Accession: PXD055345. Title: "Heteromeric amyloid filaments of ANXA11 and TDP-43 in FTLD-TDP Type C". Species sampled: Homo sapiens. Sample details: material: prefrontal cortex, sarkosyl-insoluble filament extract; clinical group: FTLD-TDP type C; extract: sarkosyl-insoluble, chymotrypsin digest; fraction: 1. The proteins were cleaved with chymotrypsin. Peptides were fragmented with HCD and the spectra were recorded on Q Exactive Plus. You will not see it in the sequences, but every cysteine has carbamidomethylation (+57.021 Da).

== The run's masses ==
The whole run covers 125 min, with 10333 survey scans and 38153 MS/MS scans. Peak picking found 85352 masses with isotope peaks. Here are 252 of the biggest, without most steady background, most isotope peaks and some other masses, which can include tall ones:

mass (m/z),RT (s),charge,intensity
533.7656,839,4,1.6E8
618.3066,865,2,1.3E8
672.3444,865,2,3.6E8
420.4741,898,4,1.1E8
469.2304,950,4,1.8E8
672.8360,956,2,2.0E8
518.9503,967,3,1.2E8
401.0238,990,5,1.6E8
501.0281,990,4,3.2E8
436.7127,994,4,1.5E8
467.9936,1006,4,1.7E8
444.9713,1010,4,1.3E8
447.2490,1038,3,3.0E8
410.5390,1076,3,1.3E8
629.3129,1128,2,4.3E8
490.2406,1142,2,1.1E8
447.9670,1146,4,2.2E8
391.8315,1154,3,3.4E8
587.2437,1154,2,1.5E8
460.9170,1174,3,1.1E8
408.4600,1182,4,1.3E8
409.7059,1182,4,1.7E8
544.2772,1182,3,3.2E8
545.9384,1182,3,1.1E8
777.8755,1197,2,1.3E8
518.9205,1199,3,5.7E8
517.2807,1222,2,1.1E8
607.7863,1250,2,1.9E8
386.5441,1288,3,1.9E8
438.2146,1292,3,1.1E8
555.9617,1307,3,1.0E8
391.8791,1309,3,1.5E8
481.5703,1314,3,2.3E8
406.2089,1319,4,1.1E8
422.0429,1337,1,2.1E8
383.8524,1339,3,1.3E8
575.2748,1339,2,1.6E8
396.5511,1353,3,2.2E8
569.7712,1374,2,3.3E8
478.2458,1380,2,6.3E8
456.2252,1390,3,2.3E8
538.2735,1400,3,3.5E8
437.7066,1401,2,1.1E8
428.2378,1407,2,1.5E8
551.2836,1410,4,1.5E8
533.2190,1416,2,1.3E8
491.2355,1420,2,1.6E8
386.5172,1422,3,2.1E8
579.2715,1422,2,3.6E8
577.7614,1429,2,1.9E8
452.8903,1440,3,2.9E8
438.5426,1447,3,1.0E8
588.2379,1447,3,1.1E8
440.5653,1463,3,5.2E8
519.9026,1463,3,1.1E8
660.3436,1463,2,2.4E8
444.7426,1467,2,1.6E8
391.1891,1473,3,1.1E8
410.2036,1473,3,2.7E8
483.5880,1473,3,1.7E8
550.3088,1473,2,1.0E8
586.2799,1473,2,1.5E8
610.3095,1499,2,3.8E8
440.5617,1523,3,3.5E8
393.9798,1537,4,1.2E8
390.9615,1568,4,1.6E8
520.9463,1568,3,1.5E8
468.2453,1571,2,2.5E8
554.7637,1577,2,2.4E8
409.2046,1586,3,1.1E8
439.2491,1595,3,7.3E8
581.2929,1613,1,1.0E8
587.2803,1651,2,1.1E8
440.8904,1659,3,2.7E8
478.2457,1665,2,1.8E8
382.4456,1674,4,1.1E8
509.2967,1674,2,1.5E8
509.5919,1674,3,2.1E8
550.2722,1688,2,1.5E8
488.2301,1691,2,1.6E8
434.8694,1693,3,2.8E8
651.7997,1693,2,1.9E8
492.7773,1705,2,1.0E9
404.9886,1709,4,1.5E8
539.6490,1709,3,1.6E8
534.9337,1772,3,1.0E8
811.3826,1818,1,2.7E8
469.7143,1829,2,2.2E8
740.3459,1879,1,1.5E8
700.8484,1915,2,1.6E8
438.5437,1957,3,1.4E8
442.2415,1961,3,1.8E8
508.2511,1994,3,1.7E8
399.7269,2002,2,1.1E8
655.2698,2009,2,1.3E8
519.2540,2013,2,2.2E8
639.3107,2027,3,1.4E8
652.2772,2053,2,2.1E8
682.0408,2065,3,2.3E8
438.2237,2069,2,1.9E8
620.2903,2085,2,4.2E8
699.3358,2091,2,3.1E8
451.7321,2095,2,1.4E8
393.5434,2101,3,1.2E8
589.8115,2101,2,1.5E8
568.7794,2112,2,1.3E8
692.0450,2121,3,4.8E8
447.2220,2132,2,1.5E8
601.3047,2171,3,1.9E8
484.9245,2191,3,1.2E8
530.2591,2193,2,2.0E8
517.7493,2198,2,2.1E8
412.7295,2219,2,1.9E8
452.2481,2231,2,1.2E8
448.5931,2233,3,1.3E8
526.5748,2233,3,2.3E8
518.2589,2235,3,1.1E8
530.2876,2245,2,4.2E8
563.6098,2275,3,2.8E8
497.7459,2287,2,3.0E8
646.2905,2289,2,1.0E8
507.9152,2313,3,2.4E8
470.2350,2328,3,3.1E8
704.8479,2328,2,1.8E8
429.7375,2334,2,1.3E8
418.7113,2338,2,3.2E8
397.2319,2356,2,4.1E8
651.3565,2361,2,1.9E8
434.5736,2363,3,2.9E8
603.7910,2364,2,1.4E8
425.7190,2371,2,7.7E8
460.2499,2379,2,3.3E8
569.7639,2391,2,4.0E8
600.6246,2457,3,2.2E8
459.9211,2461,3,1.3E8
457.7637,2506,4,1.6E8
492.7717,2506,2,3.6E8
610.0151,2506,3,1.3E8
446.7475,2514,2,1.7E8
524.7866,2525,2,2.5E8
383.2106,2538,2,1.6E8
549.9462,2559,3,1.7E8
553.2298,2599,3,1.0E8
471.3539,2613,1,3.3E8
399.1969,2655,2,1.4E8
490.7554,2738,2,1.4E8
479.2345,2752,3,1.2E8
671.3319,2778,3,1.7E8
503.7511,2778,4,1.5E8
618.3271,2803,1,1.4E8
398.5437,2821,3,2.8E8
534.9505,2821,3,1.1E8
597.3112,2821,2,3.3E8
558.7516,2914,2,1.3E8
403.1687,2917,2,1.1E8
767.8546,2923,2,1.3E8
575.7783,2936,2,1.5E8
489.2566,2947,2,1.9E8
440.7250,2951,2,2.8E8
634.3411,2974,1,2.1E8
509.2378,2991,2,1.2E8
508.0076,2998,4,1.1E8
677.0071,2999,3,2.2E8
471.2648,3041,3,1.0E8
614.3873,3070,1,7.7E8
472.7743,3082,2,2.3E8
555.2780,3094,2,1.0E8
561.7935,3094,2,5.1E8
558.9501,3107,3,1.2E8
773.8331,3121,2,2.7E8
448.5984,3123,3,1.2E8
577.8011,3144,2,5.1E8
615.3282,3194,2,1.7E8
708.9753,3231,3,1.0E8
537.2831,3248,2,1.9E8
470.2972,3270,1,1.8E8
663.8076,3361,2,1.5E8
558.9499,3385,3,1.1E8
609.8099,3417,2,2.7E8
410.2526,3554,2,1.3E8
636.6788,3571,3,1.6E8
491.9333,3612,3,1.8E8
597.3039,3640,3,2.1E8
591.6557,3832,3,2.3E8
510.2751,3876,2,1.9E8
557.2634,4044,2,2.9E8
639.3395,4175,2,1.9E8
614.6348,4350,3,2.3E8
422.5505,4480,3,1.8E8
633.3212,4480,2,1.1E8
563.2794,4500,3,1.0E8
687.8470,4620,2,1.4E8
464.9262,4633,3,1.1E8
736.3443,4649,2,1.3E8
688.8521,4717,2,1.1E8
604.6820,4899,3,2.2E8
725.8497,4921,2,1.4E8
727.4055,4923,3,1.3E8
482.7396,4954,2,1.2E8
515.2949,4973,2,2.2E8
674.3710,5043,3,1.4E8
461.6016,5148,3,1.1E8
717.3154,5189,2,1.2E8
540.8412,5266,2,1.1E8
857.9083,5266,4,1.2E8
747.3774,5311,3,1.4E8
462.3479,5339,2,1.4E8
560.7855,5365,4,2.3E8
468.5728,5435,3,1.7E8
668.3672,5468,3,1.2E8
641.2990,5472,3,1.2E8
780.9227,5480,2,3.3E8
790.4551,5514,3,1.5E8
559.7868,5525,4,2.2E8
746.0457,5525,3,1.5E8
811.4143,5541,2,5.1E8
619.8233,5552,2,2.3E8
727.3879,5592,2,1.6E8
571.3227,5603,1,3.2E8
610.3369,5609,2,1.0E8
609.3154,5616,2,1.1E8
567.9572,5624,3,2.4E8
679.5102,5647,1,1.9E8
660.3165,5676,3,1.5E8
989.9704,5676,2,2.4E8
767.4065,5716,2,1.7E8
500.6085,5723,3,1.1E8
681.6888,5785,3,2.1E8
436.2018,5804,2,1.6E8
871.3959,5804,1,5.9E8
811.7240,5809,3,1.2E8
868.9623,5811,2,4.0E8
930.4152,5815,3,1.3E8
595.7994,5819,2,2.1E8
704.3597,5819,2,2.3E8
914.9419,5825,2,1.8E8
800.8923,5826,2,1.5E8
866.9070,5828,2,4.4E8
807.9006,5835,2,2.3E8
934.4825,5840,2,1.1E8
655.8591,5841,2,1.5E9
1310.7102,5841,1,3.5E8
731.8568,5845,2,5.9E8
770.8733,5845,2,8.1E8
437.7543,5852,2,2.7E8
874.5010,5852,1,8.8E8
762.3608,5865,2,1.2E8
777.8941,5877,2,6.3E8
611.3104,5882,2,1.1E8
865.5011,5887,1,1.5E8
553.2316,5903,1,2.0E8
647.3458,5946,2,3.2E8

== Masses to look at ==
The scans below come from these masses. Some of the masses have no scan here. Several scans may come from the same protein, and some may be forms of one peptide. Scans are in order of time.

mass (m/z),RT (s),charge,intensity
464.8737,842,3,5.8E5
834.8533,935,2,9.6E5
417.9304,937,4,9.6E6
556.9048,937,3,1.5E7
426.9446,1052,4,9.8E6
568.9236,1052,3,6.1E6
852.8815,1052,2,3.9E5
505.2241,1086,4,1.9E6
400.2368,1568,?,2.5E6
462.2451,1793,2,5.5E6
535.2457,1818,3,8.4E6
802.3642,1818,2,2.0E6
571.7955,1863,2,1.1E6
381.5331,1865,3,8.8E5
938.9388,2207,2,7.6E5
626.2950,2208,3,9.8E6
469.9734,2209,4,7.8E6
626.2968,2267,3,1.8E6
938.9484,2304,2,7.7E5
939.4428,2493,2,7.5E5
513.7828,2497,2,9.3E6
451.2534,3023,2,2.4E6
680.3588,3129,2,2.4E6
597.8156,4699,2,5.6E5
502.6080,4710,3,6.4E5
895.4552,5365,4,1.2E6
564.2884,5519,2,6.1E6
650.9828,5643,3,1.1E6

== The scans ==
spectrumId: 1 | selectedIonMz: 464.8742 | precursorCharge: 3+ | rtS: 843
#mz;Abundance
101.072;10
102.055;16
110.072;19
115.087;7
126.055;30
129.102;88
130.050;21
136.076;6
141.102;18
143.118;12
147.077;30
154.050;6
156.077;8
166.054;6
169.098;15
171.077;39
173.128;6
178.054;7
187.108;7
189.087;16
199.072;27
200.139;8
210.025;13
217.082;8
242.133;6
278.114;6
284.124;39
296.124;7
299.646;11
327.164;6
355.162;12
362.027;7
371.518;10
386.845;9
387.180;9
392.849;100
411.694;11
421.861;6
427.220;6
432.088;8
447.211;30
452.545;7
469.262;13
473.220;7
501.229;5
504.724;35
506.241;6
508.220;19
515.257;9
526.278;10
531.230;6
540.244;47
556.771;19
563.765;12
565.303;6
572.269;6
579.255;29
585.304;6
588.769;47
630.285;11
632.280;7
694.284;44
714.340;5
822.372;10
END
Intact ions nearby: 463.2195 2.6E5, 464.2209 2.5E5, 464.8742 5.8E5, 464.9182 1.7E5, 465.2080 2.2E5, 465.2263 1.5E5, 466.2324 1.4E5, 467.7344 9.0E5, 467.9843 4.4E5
Sequence: ESPADAKDAARDM(ox)
Confidence in the match: very high, 99%
Could also be: nothing close
Peak identities: 166.054 [y1], 508.220 [y4], 579.255 [y5], 694.284 [y6], 822.372 [y7], 411.694 [y7^2], 447.211 [y8^2], 504.724 [y9^2], 540.244 [y10^2], 588.769 [y11^2], 392.849 [y11^3], 632.280 [y12^2], 421.861 [y12^3], 217.082 [b2], 556.771 [b11^2], 515.257 [y5-CH4SO], 630.285 [y6-CH4SO], 199.072 [b2-H2O], 296.124 [b3-H2O], 102.055 [a1], 189.087 [a2], 284.124 [int. PAD], 355.162 [int. PADA]

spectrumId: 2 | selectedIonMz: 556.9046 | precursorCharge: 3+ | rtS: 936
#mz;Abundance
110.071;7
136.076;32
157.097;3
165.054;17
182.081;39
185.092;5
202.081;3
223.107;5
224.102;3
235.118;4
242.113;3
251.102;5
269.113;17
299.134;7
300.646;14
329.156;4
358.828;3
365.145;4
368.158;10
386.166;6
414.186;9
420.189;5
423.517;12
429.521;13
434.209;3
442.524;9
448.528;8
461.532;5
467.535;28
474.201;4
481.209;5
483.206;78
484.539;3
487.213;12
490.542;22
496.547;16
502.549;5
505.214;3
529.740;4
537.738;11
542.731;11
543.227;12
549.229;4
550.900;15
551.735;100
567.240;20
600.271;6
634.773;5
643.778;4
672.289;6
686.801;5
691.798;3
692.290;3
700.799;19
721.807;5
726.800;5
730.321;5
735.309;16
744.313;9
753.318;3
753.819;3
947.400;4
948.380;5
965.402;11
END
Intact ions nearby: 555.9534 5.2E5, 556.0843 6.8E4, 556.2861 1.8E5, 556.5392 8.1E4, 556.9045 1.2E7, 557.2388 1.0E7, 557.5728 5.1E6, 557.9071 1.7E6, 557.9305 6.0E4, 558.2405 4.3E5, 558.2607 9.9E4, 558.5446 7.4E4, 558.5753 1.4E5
Sequence: GRDRDYSDHPSGGSY
Confidence in the match: very high, 99%
Could also be: nothing close
Peak identities: 182.081 [y1], 269.113 [y2], 567.240 [y6], 329.156 [b3], 300.646 [b5^2], 965.402 [b8], 483.206 [b8^2], 551.735 [b9^2], 643.778 [b11^2], 672.289 [b12^2], 700.799 [b13^2], 744.313 [b14^2], 251.102 [y2-H2O], 365.145 [y4-H2O], 549.229 [y6-H2O], 947.400 [b8-H2O], 948.380 [b8-NH3], 474.201 [b8-H2O^2], 542.731 [b9-H2O^2], 543.227 [b9-NH3^2], 634.773 [b11-H2O^2], 691.798 [b13-H2O^2], 692.290 [b13-NH3^2], 735.309 [b14-H2O^2], 550.900 [parent-H2O^3], 157.097 [int. PS-CO], 185.092 [int. PS], 202.081 [int. SGG], 224.102 [int. PSG-H2O], 235.118 [int. HP], 242.113 [int. PSG], 299.134 [int. PSGG], 386.166 [int. PSGGS], 110.071 [imm H], 136.076 [imm Y]

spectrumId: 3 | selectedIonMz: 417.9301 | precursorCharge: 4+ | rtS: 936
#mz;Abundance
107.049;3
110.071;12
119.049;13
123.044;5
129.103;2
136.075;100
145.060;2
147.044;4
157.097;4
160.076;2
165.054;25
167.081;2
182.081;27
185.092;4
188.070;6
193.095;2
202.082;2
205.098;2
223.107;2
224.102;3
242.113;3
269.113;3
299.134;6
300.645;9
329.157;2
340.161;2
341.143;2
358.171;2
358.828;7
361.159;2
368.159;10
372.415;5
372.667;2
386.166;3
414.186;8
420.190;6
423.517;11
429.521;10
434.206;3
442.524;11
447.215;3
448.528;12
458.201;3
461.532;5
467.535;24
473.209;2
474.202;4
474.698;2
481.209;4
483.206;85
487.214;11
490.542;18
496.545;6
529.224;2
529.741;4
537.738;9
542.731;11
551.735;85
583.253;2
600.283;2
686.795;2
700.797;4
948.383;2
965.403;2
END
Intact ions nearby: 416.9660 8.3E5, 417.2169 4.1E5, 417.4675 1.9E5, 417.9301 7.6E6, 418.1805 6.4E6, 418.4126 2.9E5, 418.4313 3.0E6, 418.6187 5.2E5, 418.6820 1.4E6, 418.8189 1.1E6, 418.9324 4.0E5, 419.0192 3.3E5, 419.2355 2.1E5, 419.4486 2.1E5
Same neutral mass as scan 2, at another charge and at about the same time. The peaks in common include that scan's b3, b5^2, b8, b8^2, b9^2, b13^2, y1 and y2.
Sequence: GRDRDYSDHPSGGSY
Confidence in the match: very high, 99%
Could also be: nothing close
Peak identities: 182.081 [y1], 269.113 [y2], 329.157 [b3], 600.283 [b5], 300.645 [b5^2], 965.403 [b8], 483.206 [b8^2], 551.735 [b9^2], 368.159 [b9^3], 429.521 [b11^3], 448.528 [b12^3], 700.797 [b13^2], 467.535 [b13^3], 496.545 [b14^3], 583.253 [b5-NH3], 948.383 [b8-NH3], 474.202 [b8-H2O^2], 474.698 [b8-NH3^2], 542.731 [b9-H2O^2], 145.060 [int. SG], 157.097 [int. PS-CO], 167.081 [int. PS-H2O], 185.092 [int. PS], 202.082 [int. SGG], 224.102 [int. PSG-H2O], 242.113 [int. PSG], 299.134 [int. PSGG], 386.166 [int. PSGGS], 110.071 [imm H], 136.075 [imm Y]

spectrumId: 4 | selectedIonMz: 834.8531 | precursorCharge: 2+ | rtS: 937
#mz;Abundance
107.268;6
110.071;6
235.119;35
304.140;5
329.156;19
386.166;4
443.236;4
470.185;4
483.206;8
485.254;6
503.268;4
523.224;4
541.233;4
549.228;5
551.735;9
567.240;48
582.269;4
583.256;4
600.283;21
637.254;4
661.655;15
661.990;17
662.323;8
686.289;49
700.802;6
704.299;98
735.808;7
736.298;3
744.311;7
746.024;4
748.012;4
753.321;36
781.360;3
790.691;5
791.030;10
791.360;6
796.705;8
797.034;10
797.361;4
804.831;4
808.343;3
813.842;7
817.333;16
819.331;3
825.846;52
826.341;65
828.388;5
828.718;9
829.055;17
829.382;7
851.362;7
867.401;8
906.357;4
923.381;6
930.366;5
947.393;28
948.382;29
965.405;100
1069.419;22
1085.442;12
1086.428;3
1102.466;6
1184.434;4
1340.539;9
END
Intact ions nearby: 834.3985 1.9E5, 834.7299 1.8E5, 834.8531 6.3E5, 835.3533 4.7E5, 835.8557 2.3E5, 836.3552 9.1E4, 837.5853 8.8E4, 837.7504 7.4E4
Same neutral mass as scan 2, at another charge and at about the same time. Recurring here: scan 2's b3, b8, b8^2, b9^2, b13^2, b14^2 and y6.
Sequence: GRDRDYSDHPSGGSY
Confidence in the match: very high, 99%
Could also be: nothing close
Peak identities: 470.185 [y5], 567.240 [y6], 704.299 [y7], 819.331 [y8], 906.357 [y9], 1069.419 [y10], 1184.434 [y11], 1340.539 [y12], 329.156 [b3], 485.254 [b4], 600.283 [b5], 965.405 [b8], 483.206 [b8^2], 1102.466 [b9], 551.735 [b9^2], 700.802 [b13^2], 744.311 [b14^2], 549.228 [y6-H2O], 686.289 [y7-H2O], 582.269 [b5-H2O], 583.256 [b5-NH3], 947.393 [b8-H2O], 948.382 [b8-NH3], 1085.442 [b9-NH3], 735.808 [b14-NH3^2], 825.846 [parent-H2O^2], 826.341 [parent-NH3^2], 235.119 [int. HP], 386.166 [int. PSGGS], 110.071 [imm H]

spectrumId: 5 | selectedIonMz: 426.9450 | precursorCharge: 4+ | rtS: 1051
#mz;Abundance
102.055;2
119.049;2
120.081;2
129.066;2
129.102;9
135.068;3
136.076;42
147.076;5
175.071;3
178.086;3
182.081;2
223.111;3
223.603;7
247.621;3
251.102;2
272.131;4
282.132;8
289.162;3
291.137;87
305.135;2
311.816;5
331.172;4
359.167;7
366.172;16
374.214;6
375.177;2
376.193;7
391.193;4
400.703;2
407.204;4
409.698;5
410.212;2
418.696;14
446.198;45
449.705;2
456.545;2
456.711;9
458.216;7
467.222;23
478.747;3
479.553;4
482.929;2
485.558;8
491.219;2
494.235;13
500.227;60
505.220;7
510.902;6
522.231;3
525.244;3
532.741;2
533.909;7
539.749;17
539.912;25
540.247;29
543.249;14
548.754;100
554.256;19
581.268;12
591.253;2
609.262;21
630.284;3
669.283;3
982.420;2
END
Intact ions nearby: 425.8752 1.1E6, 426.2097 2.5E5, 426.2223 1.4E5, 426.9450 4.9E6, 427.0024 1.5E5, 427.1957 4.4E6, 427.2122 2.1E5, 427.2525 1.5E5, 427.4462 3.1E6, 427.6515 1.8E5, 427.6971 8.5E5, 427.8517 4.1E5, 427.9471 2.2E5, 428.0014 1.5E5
Sequence: SSRDYPSSRDTRDY
Confidence in the match: very high, 99%
Could also be: nothing close
Peak identities: 182.081 [y1], 554.256 [y4], 669.283 [y5], 456.711 [y7^2], 500.227 [y8^2], 548.754 [y9^2], 366.172 [y9^3], 630.284 [y10^2], 510.902 [y12^3], 539.912 [y13^3], 175.071 [b2], 331.172 [b3], 446.198 [b4], 223.603 [b4^2], 609.262 [b5], 305.135 [b5^2], 982.420 [y8-NH3], 491.219 [y8-H2O^2], 539.749 [y9-H2O^2], 591.253 [b5-H2O], 147.076 [a2], 581.268 [a5], 359.167 [int. SRD], 522.231 [int. SRDY], 543.249 [int. PSSRD], 136.076 [imm Y], 540.247 [y13^3 M+1]

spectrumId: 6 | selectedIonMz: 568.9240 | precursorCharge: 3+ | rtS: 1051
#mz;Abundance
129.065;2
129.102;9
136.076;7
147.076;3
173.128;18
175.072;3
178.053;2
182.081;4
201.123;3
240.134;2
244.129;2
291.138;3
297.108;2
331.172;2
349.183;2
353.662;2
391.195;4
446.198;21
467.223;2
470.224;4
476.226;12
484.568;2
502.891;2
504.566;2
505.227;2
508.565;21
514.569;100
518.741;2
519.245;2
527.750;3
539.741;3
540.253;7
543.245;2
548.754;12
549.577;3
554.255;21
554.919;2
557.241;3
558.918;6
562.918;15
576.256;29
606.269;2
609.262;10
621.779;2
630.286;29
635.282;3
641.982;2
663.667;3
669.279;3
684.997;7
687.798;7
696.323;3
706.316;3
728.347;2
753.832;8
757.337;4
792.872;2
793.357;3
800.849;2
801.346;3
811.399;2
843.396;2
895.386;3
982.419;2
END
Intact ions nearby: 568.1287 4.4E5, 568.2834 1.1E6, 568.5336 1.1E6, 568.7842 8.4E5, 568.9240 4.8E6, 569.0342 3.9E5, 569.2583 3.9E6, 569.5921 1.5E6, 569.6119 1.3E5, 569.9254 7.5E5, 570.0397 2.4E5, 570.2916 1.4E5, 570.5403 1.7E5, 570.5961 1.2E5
The same neutral mass as scan 5, at another charge and at about the same time. Shared peaks include scan 5's b3, b4, b5, y1, y4, y5, y9^2 and y10^2.
Sequence: SSRDYPSSRDTRDY
Confidence in the match: very high, 99%
Could also be: nothing close
Peak identities: 182.081 [y1], 297.108 [y2], 554.255 [y4], 669.279 [y5], 548.754 [y9^2], 630.286 [y10^2], 687.798 [y11^2], 175.072 [b2], 331.172 [b3], 446.198 [b4], 609.262 [b5], 706.316 [b6], 353.662 [b6^2], 518.741 [b9^2], 576.256 [b10^2], 895.386 [y7-NH3], 982.419 [y8-NH3], 757.337 [y12-NH3^2], 800.849 [y13-NH3^2], 696.323 [b12-NH3^2], 753.832 [b13-NH3^2], 147.076 [a2], 562.918 [parent-H2O^3], 136.076 [imm Y], 519.245 [b9^2 M+1], 801.346 [y13-NH3^2 M+1]

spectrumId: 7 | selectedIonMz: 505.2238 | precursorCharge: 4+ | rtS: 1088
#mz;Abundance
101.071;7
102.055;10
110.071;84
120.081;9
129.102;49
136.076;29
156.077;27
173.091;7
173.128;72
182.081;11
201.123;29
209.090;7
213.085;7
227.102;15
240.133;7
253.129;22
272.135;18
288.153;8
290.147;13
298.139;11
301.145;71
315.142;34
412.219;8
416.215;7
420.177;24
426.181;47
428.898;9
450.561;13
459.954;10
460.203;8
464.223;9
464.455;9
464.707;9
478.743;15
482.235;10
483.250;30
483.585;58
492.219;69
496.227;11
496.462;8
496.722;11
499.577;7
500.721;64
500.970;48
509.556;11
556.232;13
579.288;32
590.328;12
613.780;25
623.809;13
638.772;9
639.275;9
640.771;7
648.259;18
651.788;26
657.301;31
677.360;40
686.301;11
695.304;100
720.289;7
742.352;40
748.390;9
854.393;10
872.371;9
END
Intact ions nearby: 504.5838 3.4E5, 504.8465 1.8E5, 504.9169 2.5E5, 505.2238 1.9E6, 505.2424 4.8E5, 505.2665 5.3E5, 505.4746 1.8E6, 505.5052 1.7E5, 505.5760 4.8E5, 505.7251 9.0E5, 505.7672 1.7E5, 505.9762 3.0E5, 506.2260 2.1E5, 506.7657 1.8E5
Sequence: RDYGHSSSRDDYPSRGY
Confidence in the match: very high, 99%
Could also be: nothing close
Peak identities: 182.081 [y1], 482.235 [y4], 579.288 [y5], 290.147 [y5^2], 742.352 [y6], 651.788 [y11^2], 695.304 [y12^2], 509.556 [y13^3], 272.135 [b2], 492.219 [b4], 315.142 [b5^2], 638.772 [b11^2], 426.181 [b11^3], 464.223 [y4-H2O], 686.301 [y12-H2O^2], 872.371 [b8-H2O], 500.721 [parent-H2O^4], 500.970 [parent-NH3^4], 110.071 [imm H], 136.076 [imm Y], 639.275 [b11^2 M+1]

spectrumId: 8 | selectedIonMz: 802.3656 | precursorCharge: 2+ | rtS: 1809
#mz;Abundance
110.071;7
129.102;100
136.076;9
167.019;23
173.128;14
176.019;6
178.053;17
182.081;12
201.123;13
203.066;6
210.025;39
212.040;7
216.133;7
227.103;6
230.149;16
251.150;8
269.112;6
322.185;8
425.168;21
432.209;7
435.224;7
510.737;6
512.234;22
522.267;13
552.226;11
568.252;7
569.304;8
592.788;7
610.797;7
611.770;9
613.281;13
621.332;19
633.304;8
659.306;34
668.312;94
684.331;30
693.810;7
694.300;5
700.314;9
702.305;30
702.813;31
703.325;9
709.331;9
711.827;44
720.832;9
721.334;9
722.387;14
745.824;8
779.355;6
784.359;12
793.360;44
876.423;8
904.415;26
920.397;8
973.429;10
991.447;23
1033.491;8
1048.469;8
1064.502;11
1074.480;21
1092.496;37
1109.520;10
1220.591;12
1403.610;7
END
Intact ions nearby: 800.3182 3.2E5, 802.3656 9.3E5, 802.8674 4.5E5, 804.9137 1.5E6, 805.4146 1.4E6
Sequence: LSPRDDGYSTKDSY
Confidence in the match: very high, 99%
Could also be: nothing close
Peak identities: 182.081 [y1], 269.112 [y2], 512.234 [y4], 613.281 [y5], 700.314 [y6], 920.397 [y8], 1403.610 [y12], 702.305 [y12^2], 745.824 [y13^2], 201.123 [b2], 569.304 [b5], 684.331 [b6], 904.415 [b8], 991.447 [b9], 1092.496 [b10], 1220.591 [b11], 610.797 [b11^2], 668.312 [b12^2], 711.827 [b13^2], 973.429 [b9-H2O], 1074.480 [b10-H2O], 659.306 [b12-H2O^2], 173.128 [a2], 876.423 [a8], 1064.502 [a10], 793.360 [parent-H2O^2], 203.066 [int. DS], 230.149 [int. TK], 432.209 [int. STKD], 136.076 [imm Y], 702.813 [y12^2 M+1]

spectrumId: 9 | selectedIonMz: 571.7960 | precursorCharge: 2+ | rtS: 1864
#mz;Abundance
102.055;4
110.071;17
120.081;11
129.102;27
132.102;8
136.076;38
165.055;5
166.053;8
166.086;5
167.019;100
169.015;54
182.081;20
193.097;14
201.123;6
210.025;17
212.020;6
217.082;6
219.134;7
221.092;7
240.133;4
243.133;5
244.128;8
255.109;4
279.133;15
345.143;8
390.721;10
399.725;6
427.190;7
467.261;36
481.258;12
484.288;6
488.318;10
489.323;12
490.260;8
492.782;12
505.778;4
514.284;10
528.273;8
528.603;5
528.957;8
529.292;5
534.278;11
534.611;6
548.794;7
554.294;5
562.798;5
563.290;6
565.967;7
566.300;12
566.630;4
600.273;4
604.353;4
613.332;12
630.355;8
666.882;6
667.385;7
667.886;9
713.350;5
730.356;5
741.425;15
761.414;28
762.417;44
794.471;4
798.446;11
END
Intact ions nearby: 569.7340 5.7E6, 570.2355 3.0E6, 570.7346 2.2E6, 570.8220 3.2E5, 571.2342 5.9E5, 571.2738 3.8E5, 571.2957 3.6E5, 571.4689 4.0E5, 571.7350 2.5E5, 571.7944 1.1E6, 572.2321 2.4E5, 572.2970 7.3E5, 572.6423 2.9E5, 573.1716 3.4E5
Sequence: DRIVEKGYY
Confidence in the match: very high, 99%
Could also be: nothing close
Peak identities: 182.081 [y1], 345.143 [y2], 514.284 [y8^2], 484.288 [b4], 613.332 [b5], 741.425 [b6], 798.446 [b7], 399.725 [b7^2], 481.258 [b8^2], 255.109 [b2-NH3], 467.261 [b4-NH3], 390.721 [b7-H2O^2], 102.055 [imm E], 136.076 [imm Y]

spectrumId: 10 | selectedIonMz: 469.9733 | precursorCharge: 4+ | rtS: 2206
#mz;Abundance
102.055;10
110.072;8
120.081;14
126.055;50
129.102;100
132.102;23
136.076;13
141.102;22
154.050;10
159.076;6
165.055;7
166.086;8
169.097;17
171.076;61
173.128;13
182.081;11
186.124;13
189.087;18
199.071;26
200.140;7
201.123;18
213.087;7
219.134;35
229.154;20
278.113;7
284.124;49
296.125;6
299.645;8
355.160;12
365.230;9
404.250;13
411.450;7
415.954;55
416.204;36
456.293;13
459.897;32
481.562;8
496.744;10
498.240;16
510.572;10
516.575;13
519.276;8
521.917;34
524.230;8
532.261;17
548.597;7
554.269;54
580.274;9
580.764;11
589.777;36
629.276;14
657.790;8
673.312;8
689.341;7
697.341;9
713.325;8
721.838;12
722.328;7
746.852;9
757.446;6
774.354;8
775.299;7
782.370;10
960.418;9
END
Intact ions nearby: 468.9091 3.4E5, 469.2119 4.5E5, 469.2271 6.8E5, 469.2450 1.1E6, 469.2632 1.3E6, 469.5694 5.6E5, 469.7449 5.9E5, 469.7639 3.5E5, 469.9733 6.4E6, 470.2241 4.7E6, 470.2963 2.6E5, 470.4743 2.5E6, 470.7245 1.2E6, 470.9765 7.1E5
Against scan 1, this peptide measures about 484.26 Da heavier. Moved by the same mass, divided by the ion's charge: that scan's y8^2 to 689.341 (y13^2 here), y9^2 to 746.852 (y14^2 here), y10^2 to 782.370 (y15^2 here), y11^3 to 554.269 (y16^3 here).
Sequence: ESPADAKDAARDMN(deam)GKSL
Confidence in the match: very high, 98%
Could also be: nothing close
Peak identities: 132.102 [y1], 219.134 [y2], 404.250 [y4], 519.276 [y5], 496.744 [y9^2], 532.261 [y10^2], 589.777 [y11^2], 689.341 [y13^2], 459.897 [y13^3], 746.852 [y14^2], 498.240 [y14^3], 782.370 [y15^2], 521.917 [y15^3], 554.269 [y16^3], 415.954 [y16^4], 201.123 [y2-H2O], 199.071 [b2-H2O], 296.125 [b3-H2O], 102.055 [a1], 189.087 [a2], 284.124 [int. PAD], 355.160 [int. PADA], 416.204 [y16^4 M+1]

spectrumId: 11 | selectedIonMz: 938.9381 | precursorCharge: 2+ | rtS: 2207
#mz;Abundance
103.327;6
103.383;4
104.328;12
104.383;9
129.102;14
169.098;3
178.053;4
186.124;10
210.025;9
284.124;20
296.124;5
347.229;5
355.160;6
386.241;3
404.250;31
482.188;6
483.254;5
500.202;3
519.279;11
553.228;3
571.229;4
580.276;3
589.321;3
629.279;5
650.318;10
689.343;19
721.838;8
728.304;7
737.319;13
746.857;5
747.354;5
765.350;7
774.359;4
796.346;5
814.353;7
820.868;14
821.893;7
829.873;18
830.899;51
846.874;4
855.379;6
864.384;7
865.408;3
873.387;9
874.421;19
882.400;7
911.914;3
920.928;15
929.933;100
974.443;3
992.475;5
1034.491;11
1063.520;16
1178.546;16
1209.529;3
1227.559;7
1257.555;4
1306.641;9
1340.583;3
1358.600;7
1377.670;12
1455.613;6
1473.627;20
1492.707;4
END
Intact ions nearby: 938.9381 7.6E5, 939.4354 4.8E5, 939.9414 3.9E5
The same neutral mass as scan 10, in a different charge state and at about the same time. Shared peaks include that scan's y4, y5, y13^2 and y14^2.
Sequence: ESPADAKDAARDMN(deam)GKSL
Confidence in the match: very high, 99%
Could also be: nothing close
Peak identities: 347.229 [y3], 404.250 [y4], 519.279 [y5], 650.318 [y6], 765.350 [y7], 992.475 [y9], 1063.520 [y10], 1178.546 [y11], 1306.641 [y12], 1377.670 [y13], 689.343 [y13^2], 1492.707 [y14], 746.857 [y14^2], 830.899 [y16^2], 874.421 [y17^2], 500.202 [b5], 571.229 [b6], 814.353 [b8], 1227.559 [b12], 1358.600 [b13], 1473.627 [b14], 737.319 [b14^2], 829.873 [b16^2], 873.387 [b17^2], 386.241 [y4-H2O], 821.893 [y16-H2O^2], 865.408 [y17-H2O^2], 296.124 [b3-H2O], 482.188 [b5-H2O], 553.228 [b6-H2O], 796.346 [b8-H2O], 1340.583 [b13-H2O], 1455.613 [b14-H2O], 728.304 [b14-H2O^2], 820.868 [b16-H2O^2], 864.384 [b17-H2O^2], 929.933 [parent-H2O^2], 169.098 [int. PA], 186.124 [int. GK], 284.124 [int. PAD], 355.160 [int. PADA], 483.254 [int. PADAK], 747.354 [y14^2 M+1]

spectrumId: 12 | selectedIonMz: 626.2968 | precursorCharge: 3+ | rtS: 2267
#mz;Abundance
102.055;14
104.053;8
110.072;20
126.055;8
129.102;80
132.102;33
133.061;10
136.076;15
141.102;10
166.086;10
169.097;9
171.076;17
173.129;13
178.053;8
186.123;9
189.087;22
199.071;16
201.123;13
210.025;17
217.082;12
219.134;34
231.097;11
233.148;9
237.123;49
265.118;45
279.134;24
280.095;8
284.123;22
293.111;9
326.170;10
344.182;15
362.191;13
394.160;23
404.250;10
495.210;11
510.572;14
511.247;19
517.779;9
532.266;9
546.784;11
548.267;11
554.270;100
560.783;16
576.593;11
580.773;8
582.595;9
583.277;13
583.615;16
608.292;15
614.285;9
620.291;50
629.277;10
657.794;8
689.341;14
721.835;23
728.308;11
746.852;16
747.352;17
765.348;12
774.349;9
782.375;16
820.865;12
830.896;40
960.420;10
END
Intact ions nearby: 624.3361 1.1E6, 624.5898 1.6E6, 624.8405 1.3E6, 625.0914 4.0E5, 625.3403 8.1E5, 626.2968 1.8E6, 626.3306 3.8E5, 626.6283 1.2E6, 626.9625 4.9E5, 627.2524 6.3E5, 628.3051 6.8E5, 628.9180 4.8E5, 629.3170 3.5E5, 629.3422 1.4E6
Same neutral mass as scan 10, at another charge. Recurring here: scan 10's y1, y2, y4, y10^2, y13^2, y14^2, y15^2 and y16^3.
Sequence: ESPADAKDAARDMN(deam)GKSL
Confidence in the match: high, 95%
Could also be: nothing close
Peak identities: 132.102 [y1], 219.134 [y2], 404.250 [y4], 765.348 [y7], 532.266 [y10^2], 689.341 [y13^2], 746.852 [y14^2], 782.375 [y15^2], 830.896 [y16^2], 554.270 [y16^3], 583.277 [y17^3], 217.082 [b2], 614.285 [b12^2], 201.123 [y2-H2O], 580.773 [y11-H2O^2], 199.071 [b2-H2O], 728.308 [b14-H2O^2], 820.865 [b16-H2O^2], 102.055 [a1], 189.087 [a2], 620.291 [parent-H2O^3], 284.123 [int. PAD], 104.053 [imm M], 583.615 [y17^3 M+1], 747.352 [y14^2 M+1]

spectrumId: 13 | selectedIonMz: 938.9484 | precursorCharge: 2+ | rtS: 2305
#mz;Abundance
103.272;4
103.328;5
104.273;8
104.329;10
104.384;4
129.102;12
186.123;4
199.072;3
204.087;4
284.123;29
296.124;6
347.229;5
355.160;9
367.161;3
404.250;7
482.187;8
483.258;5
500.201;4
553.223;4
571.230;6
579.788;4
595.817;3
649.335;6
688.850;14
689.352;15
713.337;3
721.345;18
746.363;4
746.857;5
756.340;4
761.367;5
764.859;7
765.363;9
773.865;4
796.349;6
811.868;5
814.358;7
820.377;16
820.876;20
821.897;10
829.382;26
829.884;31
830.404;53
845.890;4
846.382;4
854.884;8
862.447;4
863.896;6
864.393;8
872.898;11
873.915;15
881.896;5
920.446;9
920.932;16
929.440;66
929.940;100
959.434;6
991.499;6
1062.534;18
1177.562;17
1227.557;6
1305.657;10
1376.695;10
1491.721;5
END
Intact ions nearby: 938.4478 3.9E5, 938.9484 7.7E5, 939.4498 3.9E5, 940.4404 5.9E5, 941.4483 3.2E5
Sequence: ESPADAKDAARDMNGKSL selected as M+1
Confidence in the match: very high, 99%
Could also be: nothing close
Peak identities: 347.229 [y3], 404.250 [y4], 649.335 [y6], 991.499 [y9], 1062.534 [y10], 1177.562 [y11], 1305.657 [y12], 1376.695 [y13], 688.850 [y13^2], 1491.721 [y14], 746.363 [y14^2], 830.404 [y16^2], 500.201 [b5], 571.230 [b6], 814.358 [b8], 1227.557 [b12], 829.382 [b16^2], 872.898 [b17^2], 821.897 [y16-NH3^2], 199.072 [b2-H2O], 296.124 [b3-H2O], 367.161 [b4-H2O], 482.187 [b5-H2O], 553.223 [b6-H2O], 796.349 [b8-H2O], 820.377 [b16-H2O^2], 820.876 [b16-NH3^2], 863.896 [b17-H2O^2], 864.393 [b17-NH3^2], 929.440 [parent-H2O^2], 929.940 [parent-NH3^2], 186.123 [int. GK], 284.123 [int. PAD], 355.160 [int. PADA], 483.258 [int. PADAK], 689.352 [y13^2 M+1], 829.884 [b16^2 M+1]

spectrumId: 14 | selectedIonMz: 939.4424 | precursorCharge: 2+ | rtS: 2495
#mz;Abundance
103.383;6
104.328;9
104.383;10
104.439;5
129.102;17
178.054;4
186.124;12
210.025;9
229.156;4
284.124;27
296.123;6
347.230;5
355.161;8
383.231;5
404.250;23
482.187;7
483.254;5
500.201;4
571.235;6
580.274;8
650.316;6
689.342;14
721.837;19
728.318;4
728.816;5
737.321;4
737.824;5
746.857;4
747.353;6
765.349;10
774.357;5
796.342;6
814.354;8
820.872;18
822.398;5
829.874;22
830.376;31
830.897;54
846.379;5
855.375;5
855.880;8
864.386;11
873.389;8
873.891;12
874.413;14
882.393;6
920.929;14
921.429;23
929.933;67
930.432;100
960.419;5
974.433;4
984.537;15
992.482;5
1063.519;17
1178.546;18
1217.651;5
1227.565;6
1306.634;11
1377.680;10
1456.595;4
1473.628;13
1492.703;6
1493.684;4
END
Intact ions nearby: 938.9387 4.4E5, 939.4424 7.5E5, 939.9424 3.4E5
Sequence: ESPADAKDAARDMN(deam)GKSL selected as M+1
Confidence in the match: moderate, 80%
Could also be: nothing close
Peak identities: 347.230 [y3], 404.250 [y4], 650.316 [y6], 765.349 [y7], 992.482 [y9], 1063.519 [y10], 1178.546 [y11], 1306.634 [y12], 1377.680 [y13], 689.342 [y13^2], 1492.703 [y14], 746.857 [y14^2], 830.897 [y16^2], 874.413 [y17^2], 500.201 [b5], 571.235 [b6], 814.354 [b8], 1227.565 [b12], 1473.628 [b14], 737.321 [b14^2], 829.874 [b16^2], 873.389 [b17^2], 822.398 [y16-NH3^2], 296.123 [b3-H2O], 482.187 [b5-H2O], 796.342 [b8-H2O], 1456.595 [b14-NH3], 728.318 [b14-H2O^2], 820.872 [b16-H2O^2], 864.386 [b17-H2O^2], 929.933 [parent-H2O^2], 930.432 [parent-NH3^2], 186.124 [int. GK], 284.124 [int. PAD], 355.161 [int. PADA], 483.254 [int. PADAK], 728.816 [b14-H2O^2 M+1], 737.824 [b14^2 M+1], 747.353 [y14^2 M+1], 830.376 [b16^2 M+1], 873.891 [b17^2 M+1]

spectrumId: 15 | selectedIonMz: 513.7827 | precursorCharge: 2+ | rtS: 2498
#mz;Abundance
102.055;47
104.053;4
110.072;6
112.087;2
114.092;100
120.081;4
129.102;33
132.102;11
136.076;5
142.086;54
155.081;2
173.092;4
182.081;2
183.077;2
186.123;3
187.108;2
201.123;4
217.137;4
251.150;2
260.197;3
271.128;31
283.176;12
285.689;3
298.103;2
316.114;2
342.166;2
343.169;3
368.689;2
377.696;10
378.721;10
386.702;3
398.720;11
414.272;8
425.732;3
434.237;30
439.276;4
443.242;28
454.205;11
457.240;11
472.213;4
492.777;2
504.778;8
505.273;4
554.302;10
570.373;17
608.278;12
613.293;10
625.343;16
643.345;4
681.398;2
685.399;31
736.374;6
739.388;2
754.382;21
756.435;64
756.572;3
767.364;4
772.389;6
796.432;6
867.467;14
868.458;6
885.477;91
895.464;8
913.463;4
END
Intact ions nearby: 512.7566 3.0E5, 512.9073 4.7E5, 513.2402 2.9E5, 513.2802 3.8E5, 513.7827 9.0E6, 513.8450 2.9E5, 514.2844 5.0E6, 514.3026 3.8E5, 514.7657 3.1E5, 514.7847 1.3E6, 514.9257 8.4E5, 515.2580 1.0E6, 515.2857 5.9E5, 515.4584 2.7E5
Sequence: (ac)-VEADRPGKL
Confidence in the match: very high, 99%
Could also be: nothing close
Peak identities: 132.102 [y1], 260.197 [y2], 414.272 [y4], 570.373 [y5], 285.689 [y5^2], 685.399 [y6], 756.435 [y7], 378.721 [y7^2], 885.477 [y8], 443.242 [y8^2], 142.086 [b1], 271.128 [b2], 342.166 [b3], 613.293 [b5], 767.364 [b7], 895.464 [b8], 867.467 [y8-H2O], 868.458 [y8-NH3], 434.237 [y8-H2O^2], 114.092 [a1], 504.778 [parent-H2O^2], 505.273 [parent-NH3^2], 155.081 [int. PG], 186.123 [int. GK], 283.176 [int. PGK], 298.103 [int. EAD-H2O], 316.114 [int. EAD], 439.276 [int. RPGK], 472.213 [int. EADR], 102.055 [imm E], 112.087 [imm R-NH3]

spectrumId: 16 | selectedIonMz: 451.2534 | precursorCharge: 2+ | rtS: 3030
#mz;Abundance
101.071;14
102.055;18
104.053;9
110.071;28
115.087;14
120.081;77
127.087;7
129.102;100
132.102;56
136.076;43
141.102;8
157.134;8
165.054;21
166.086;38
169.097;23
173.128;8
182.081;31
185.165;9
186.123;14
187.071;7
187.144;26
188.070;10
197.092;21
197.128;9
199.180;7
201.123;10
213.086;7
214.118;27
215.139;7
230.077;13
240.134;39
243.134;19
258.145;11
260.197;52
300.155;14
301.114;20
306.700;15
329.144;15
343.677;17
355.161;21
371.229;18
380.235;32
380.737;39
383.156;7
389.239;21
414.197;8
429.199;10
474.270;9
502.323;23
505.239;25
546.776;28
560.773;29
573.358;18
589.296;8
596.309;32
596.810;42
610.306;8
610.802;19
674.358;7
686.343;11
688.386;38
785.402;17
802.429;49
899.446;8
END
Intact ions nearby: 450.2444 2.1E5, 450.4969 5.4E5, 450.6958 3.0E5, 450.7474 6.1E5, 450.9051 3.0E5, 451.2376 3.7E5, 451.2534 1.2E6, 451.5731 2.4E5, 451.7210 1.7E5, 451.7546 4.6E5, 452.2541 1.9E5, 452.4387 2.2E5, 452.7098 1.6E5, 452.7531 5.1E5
Sequence: VNDALEKL
Confidence in the match: very high, 99%
Could also be: nothing close
Peak identities: 132.102 [y1], 260.197 [y2], 389.239 [y3], 502.323 [y4], 573.358 [y5], 688.386 [y6], 802.429 [y7], 214.118 [b2], 329.144 [b3], 371.229 [y3-H2O], 785.402 [y7-NH3], 197.092 [b2-NH3], 383.156 [b4-NH3], 186.123 [a2], 300.155 [int. DAL], 301.114 [int. NDA], 414.197 [int. NDAL], 429.199 [int. DALE], 102.055 [imm E]

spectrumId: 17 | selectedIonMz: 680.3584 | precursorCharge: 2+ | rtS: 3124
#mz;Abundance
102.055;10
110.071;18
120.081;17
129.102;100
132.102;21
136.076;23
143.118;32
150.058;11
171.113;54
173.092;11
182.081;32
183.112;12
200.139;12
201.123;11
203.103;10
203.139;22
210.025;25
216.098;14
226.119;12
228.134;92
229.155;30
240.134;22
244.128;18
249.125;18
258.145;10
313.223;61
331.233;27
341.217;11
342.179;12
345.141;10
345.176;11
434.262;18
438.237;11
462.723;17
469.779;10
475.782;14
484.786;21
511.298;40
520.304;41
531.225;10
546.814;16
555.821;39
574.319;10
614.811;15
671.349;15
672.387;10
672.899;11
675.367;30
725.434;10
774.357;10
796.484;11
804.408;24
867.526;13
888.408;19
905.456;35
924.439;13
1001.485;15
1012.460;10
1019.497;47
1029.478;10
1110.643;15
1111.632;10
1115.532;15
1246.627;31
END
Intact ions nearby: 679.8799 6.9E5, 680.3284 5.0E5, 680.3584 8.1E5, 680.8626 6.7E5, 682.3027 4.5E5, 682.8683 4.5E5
Sequence: IGGLNTETNEKAL
Confidence in the match: very high, 99%
Could also be: nothing close
Peak identities: 132.102 [y1], 203.139 [y2], 331.233 [y3], 574.319 [y5], 675.367 [y6], 804.408 [y7], 905.456 [y8], 1019.497 [y9], 1246.627 [y12], 171.113 [b2], 228.134 [b3], 341.217 [b4], 1029.478 [b10], 614.811 [b12^2], 313.223 [y3-H2O], 1001.485 [y9-H2O], 438.237 [b5-NH3], 1012.460 [b10-NH3], 143.118 [a2], 200.139 [a3], 671.349 [parent-H2O^2], 342.179 [int. GGLN], 345.141 [int. NTE], 102.055 [imm E]

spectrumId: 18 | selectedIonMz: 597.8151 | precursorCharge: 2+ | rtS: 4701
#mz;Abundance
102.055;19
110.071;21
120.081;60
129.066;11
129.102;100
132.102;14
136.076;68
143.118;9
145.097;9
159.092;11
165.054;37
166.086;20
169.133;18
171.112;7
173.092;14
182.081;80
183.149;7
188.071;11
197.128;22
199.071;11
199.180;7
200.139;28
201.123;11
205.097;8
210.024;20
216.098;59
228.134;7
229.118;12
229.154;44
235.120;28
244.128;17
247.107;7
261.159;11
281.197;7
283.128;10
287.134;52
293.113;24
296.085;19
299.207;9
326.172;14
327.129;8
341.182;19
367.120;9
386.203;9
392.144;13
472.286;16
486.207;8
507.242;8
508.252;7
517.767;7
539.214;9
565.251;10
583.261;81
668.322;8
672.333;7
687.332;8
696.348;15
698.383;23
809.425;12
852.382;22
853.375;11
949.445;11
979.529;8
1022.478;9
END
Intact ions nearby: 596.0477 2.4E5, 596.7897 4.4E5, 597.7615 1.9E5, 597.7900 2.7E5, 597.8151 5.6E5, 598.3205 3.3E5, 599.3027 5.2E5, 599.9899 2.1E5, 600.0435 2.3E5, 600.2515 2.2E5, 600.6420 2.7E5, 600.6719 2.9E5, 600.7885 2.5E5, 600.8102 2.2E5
Sequence: TNAVIIPHSGW
Confidence in the match: very high, 99%
Could also be: nothing close
Peak identities: 205.097 [y1], 486.207 [y4], 583.261 [y5], 696.348 [y6], 809.425 [y7], 979.529 [y9], 216.098 [b2], 287.134 [b3], 386.203 [b4], 565.251 [y5-H2O], 283.128 [y5-H2O^2], 199.071 [b2-NH3], 110.071 [imm H], 159.092 [imm W]

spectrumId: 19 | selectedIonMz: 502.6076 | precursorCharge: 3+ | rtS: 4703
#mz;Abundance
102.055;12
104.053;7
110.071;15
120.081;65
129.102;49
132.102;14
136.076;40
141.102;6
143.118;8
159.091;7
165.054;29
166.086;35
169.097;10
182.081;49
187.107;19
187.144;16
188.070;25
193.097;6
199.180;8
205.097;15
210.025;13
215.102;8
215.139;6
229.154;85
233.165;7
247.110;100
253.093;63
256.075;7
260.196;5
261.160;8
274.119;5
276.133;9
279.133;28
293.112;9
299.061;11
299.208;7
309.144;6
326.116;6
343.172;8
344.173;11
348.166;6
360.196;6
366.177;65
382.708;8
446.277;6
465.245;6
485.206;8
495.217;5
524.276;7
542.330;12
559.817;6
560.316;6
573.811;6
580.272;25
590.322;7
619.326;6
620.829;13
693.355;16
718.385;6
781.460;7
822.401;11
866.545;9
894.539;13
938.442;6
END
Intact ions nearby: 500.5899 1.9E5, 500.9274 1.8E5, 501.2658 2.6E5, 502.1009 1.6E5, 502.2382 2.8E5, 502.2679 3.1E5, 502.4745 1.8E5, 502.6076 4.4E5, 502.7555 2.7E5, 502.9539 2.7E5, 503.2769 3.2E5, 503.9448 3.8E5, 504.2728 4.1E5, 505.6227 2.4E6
Sequence: DHIPVGVGSKGVIPM
Confidence in the match: very high, 99%
Could also be: nothing close
Peak identities: 247.110 [y2], 360.196 [y3], 253.093 [b2], 366.177 [b3], 619.326 [b6], 718.385 [b7], 524.276 [b11^2], 573.811 [b12^2], 348.166 [b3-H2O], 104.053 [imm M], 110.071 [imm H]

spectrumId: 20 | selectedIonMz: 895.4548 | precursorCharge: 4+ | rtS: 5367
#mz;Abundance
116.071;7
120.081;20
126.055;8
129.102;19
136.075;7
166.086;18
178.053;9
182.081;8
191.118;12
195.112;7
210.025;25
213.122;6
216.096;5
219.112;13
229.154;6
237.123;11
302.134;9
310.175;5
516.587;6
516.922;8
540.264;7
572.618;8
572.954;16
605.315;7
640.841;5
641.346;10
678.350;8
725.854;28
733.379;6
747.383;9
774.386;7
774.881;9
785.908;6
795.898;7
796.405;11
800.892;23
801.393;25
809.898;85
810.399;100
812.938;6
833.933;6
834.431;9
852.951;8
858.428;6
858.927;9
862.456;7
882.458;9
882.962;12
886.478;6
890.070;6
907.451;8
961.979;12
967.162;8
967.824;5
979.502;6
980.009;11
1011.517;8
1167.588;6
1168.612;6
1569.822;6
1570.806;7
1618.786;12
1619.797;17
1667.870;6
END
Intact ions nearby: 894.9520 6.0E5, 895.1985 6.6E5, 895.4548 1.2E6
Sequence: SQGTTSRAGHLAGPEPAPPPPPPPREPFAPSLGSAF selected as M+3
Confidence in the match: high, 90%
Could also be: nothing close
Peak identities: 166.086 [y1], 237.123 [y2], 678.350 [y7], 1569.822 [y15], 833.933 [y16^2], 882.458 [y17^2], 979.502 [y19^2], 216.096 [b2], 1167.588 [b12], 725.854 [b15^2], 774.386 [b16^2], 516.587 [b16^3], 1618.786 [b17], 809.898 [b17^2], 540.264 [b17^3], 858.428 [b18^2], 572.618 [b18^3], 219.112 [y2-H2O], 800.892 [b17-H2O^2], 801.393 [b17-NH3^2], 120.081 [imm F], 516.922 [b16^3 M+1], 572.954 [b18^3 M+1], 774.881 [b16^2 M+1], 810.399 [b17^2 M+1], 834.431 [y16^2 M+1], 858.927 [b18^2 M+1], 882.962 [y17^2 M+1], 980.009 [y19^2 M+1], 1619.797 [b17 M+1]

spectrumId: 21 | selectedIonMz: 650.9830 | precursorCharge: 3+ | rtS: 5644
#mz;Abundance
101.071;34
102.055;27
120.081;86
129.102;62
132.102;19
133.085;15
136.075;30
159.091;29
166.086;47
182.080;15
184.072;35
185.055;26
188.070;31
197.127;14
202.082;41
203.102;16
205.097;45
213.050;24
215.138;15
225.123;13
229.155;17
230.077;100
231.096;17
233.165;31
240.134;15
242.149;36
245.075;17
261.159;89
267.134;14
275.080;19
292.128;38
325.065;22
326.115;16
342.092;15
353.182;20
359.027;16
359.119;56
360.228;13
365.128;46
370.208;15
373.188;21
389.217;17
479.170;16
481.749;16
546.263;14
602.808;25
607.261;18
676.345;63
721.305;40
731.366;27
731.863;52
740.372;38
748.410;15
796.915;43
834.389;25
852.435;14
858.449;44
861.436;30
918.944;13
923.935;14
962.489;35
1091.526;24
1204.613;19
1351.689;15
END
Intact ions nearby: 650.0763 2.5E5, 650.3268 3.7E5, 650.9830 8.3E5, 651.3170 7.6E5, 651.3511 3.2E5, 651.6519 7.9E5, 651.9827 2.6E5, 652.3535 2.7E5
Sequence: NDELQFLEKINKNCW
Confidence in the match: very high, 99%
Could also be: nothing close
Peak identities: 205.097 [y1], 365.128 [y2], 479.170 [y3], 607.261 [y4], 721.305 [y5], 834.389 [y6], 962.489 [y7], 481.749 [y7^2], 1091.526 [y8], 546.263 [y8^2], 1204.613 [y9], 602.808 [y9^2], 1351.689 [y10], 676.345 [y10^2], 740.372 [y11^2], 796.915 [y12^2], 861.436 [y13^2], 918.944 [y14^2], 230.077 [b2], 359.119 [b3], 731.366 [y11-H2O^2], 731.863 [y11-NH3^2], 852.435 [y13-H2O^2], 213.050 [b2-NH3], 342.092 [b3-NH3], 202.082 [a2], 233.165 [int. FL-CO], 242.149 [int. LQ], 245.075 [int. DE], 261.159 [int. FL], 275.080 [int. NC], 389.217 [int. LQF], 101.071 [imm Q], 102.055 [imm E], 120.081 [imm F], 159.091 [imm W]

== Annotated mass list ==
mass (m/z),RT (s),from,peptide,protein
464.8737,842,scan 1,ESPADAKDAARDM(ox),RBMX (or a close relative)
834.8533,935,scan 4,GRDRDYSDHPSGGSY,RBMX (or a close relative)
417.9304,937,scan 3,GRDRDYSDHPSGGSY,RBMX (or a close relative)
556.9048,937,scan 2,GRDRDYSDHPSGGSY,RBMX (or a close relative)
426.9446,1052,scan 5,SSRDYPSSRDTRDY,RBMX (or a close relative)
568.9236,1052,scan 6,SSRDYPSSRDTRDY,RBMX (or a close relative)
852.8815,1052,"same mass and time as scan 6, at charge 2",SSRDYPSSRDTRDY,RBMX (or a close relative)
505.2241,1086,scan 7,RDYGHSSSRDDYPSRGY,RBMX (or a close relative)
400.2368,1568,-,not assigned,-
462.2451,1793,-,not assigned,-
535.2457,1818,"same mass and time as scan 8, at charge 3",LSPRDDGYSTKDSY,RBMX (or a close relative)
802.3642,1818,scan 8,LSPRDDGYSTKDSY,RBMX (or a close relative)
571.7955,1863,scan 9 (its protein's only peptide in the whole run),DRIVEKGYY,CAMK4 (rests on one peptide)
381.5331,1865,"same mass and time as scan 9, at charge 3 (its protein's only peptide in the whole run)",DRIVEKGYY,CAMK4 (rests on one peptide)
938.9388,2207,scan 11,ESPADAKDAARDMN(deam)GKSL,RBMX (or a close relative)
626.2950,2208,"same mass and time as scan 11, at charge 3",ESPADAKDAARDMN(deam)GKSL,RBMX (or a close relative)
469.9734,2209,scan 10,ESPADAKDAARDMN(deam)GKSL,RBMX (or a close relative)
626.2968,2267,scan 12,ESPADAKDAARDMN(deam)GKSL,RBMX (or a close relative)
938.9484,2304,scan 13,ESPADAKDAARDMNGKSL selected as M+1,RBMX (or a close relative)
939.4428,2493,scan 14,ESPADAKDAARDMN(deam)GKSL selected as M+1 (uncertain),"RBMX (or a close relative), if the peptide is right"
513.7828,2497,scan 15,(ac)-VEADRPGKL,RBMX (or a close relative)
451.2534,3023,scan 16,VNDALEKL,RTCB
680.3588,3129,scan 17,IGGLNTETNEKAL,RBMX (or a close relative)
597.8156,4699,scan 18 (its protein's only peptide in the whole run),TNAVIIPHSGW,CTNND2 (rests on one peptide)
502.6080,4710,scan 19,DHIPVGVGSKGVIPM,RTCB
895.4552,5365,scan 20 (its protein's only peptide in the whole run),SQGTTSRAGHLAGPEPAPPPPPPPREPFAPSLGSAF selected as M+3,CTNND2 (rests on one peptide)
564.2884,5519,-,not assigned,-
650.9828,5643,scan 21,NDELQFLEKINKNCW,RTCB

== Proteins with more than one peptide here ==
- Scans 1, 2, 3, 4, 5, 6, 7, 8, 10, 11, 12, 13, 15 and 17: 8 peptides of RNA-binding motif protein, X chromosome (RBMX, P38159). These scans cover residues 2-10, 12-24, 57-74, 207-234, 244-260 and 267-281 of its 391 residues. Each could also come from a close relative. Scan 14 may belong here too.
- Scans 16, 19 and 21: 3 peptides of RNA-splicing ligase RtcB homolog (RTCB, Q9Y3I0). These scans cover residues 6-20, 38-45 and 149-163 of its 505 residues.
- Scans 18 and 20: 2 peptides of Catenin delta-2 (CTNND2, Q9UQB3). These scans cover residues 203-238 and 683-693 of its 1225 residues.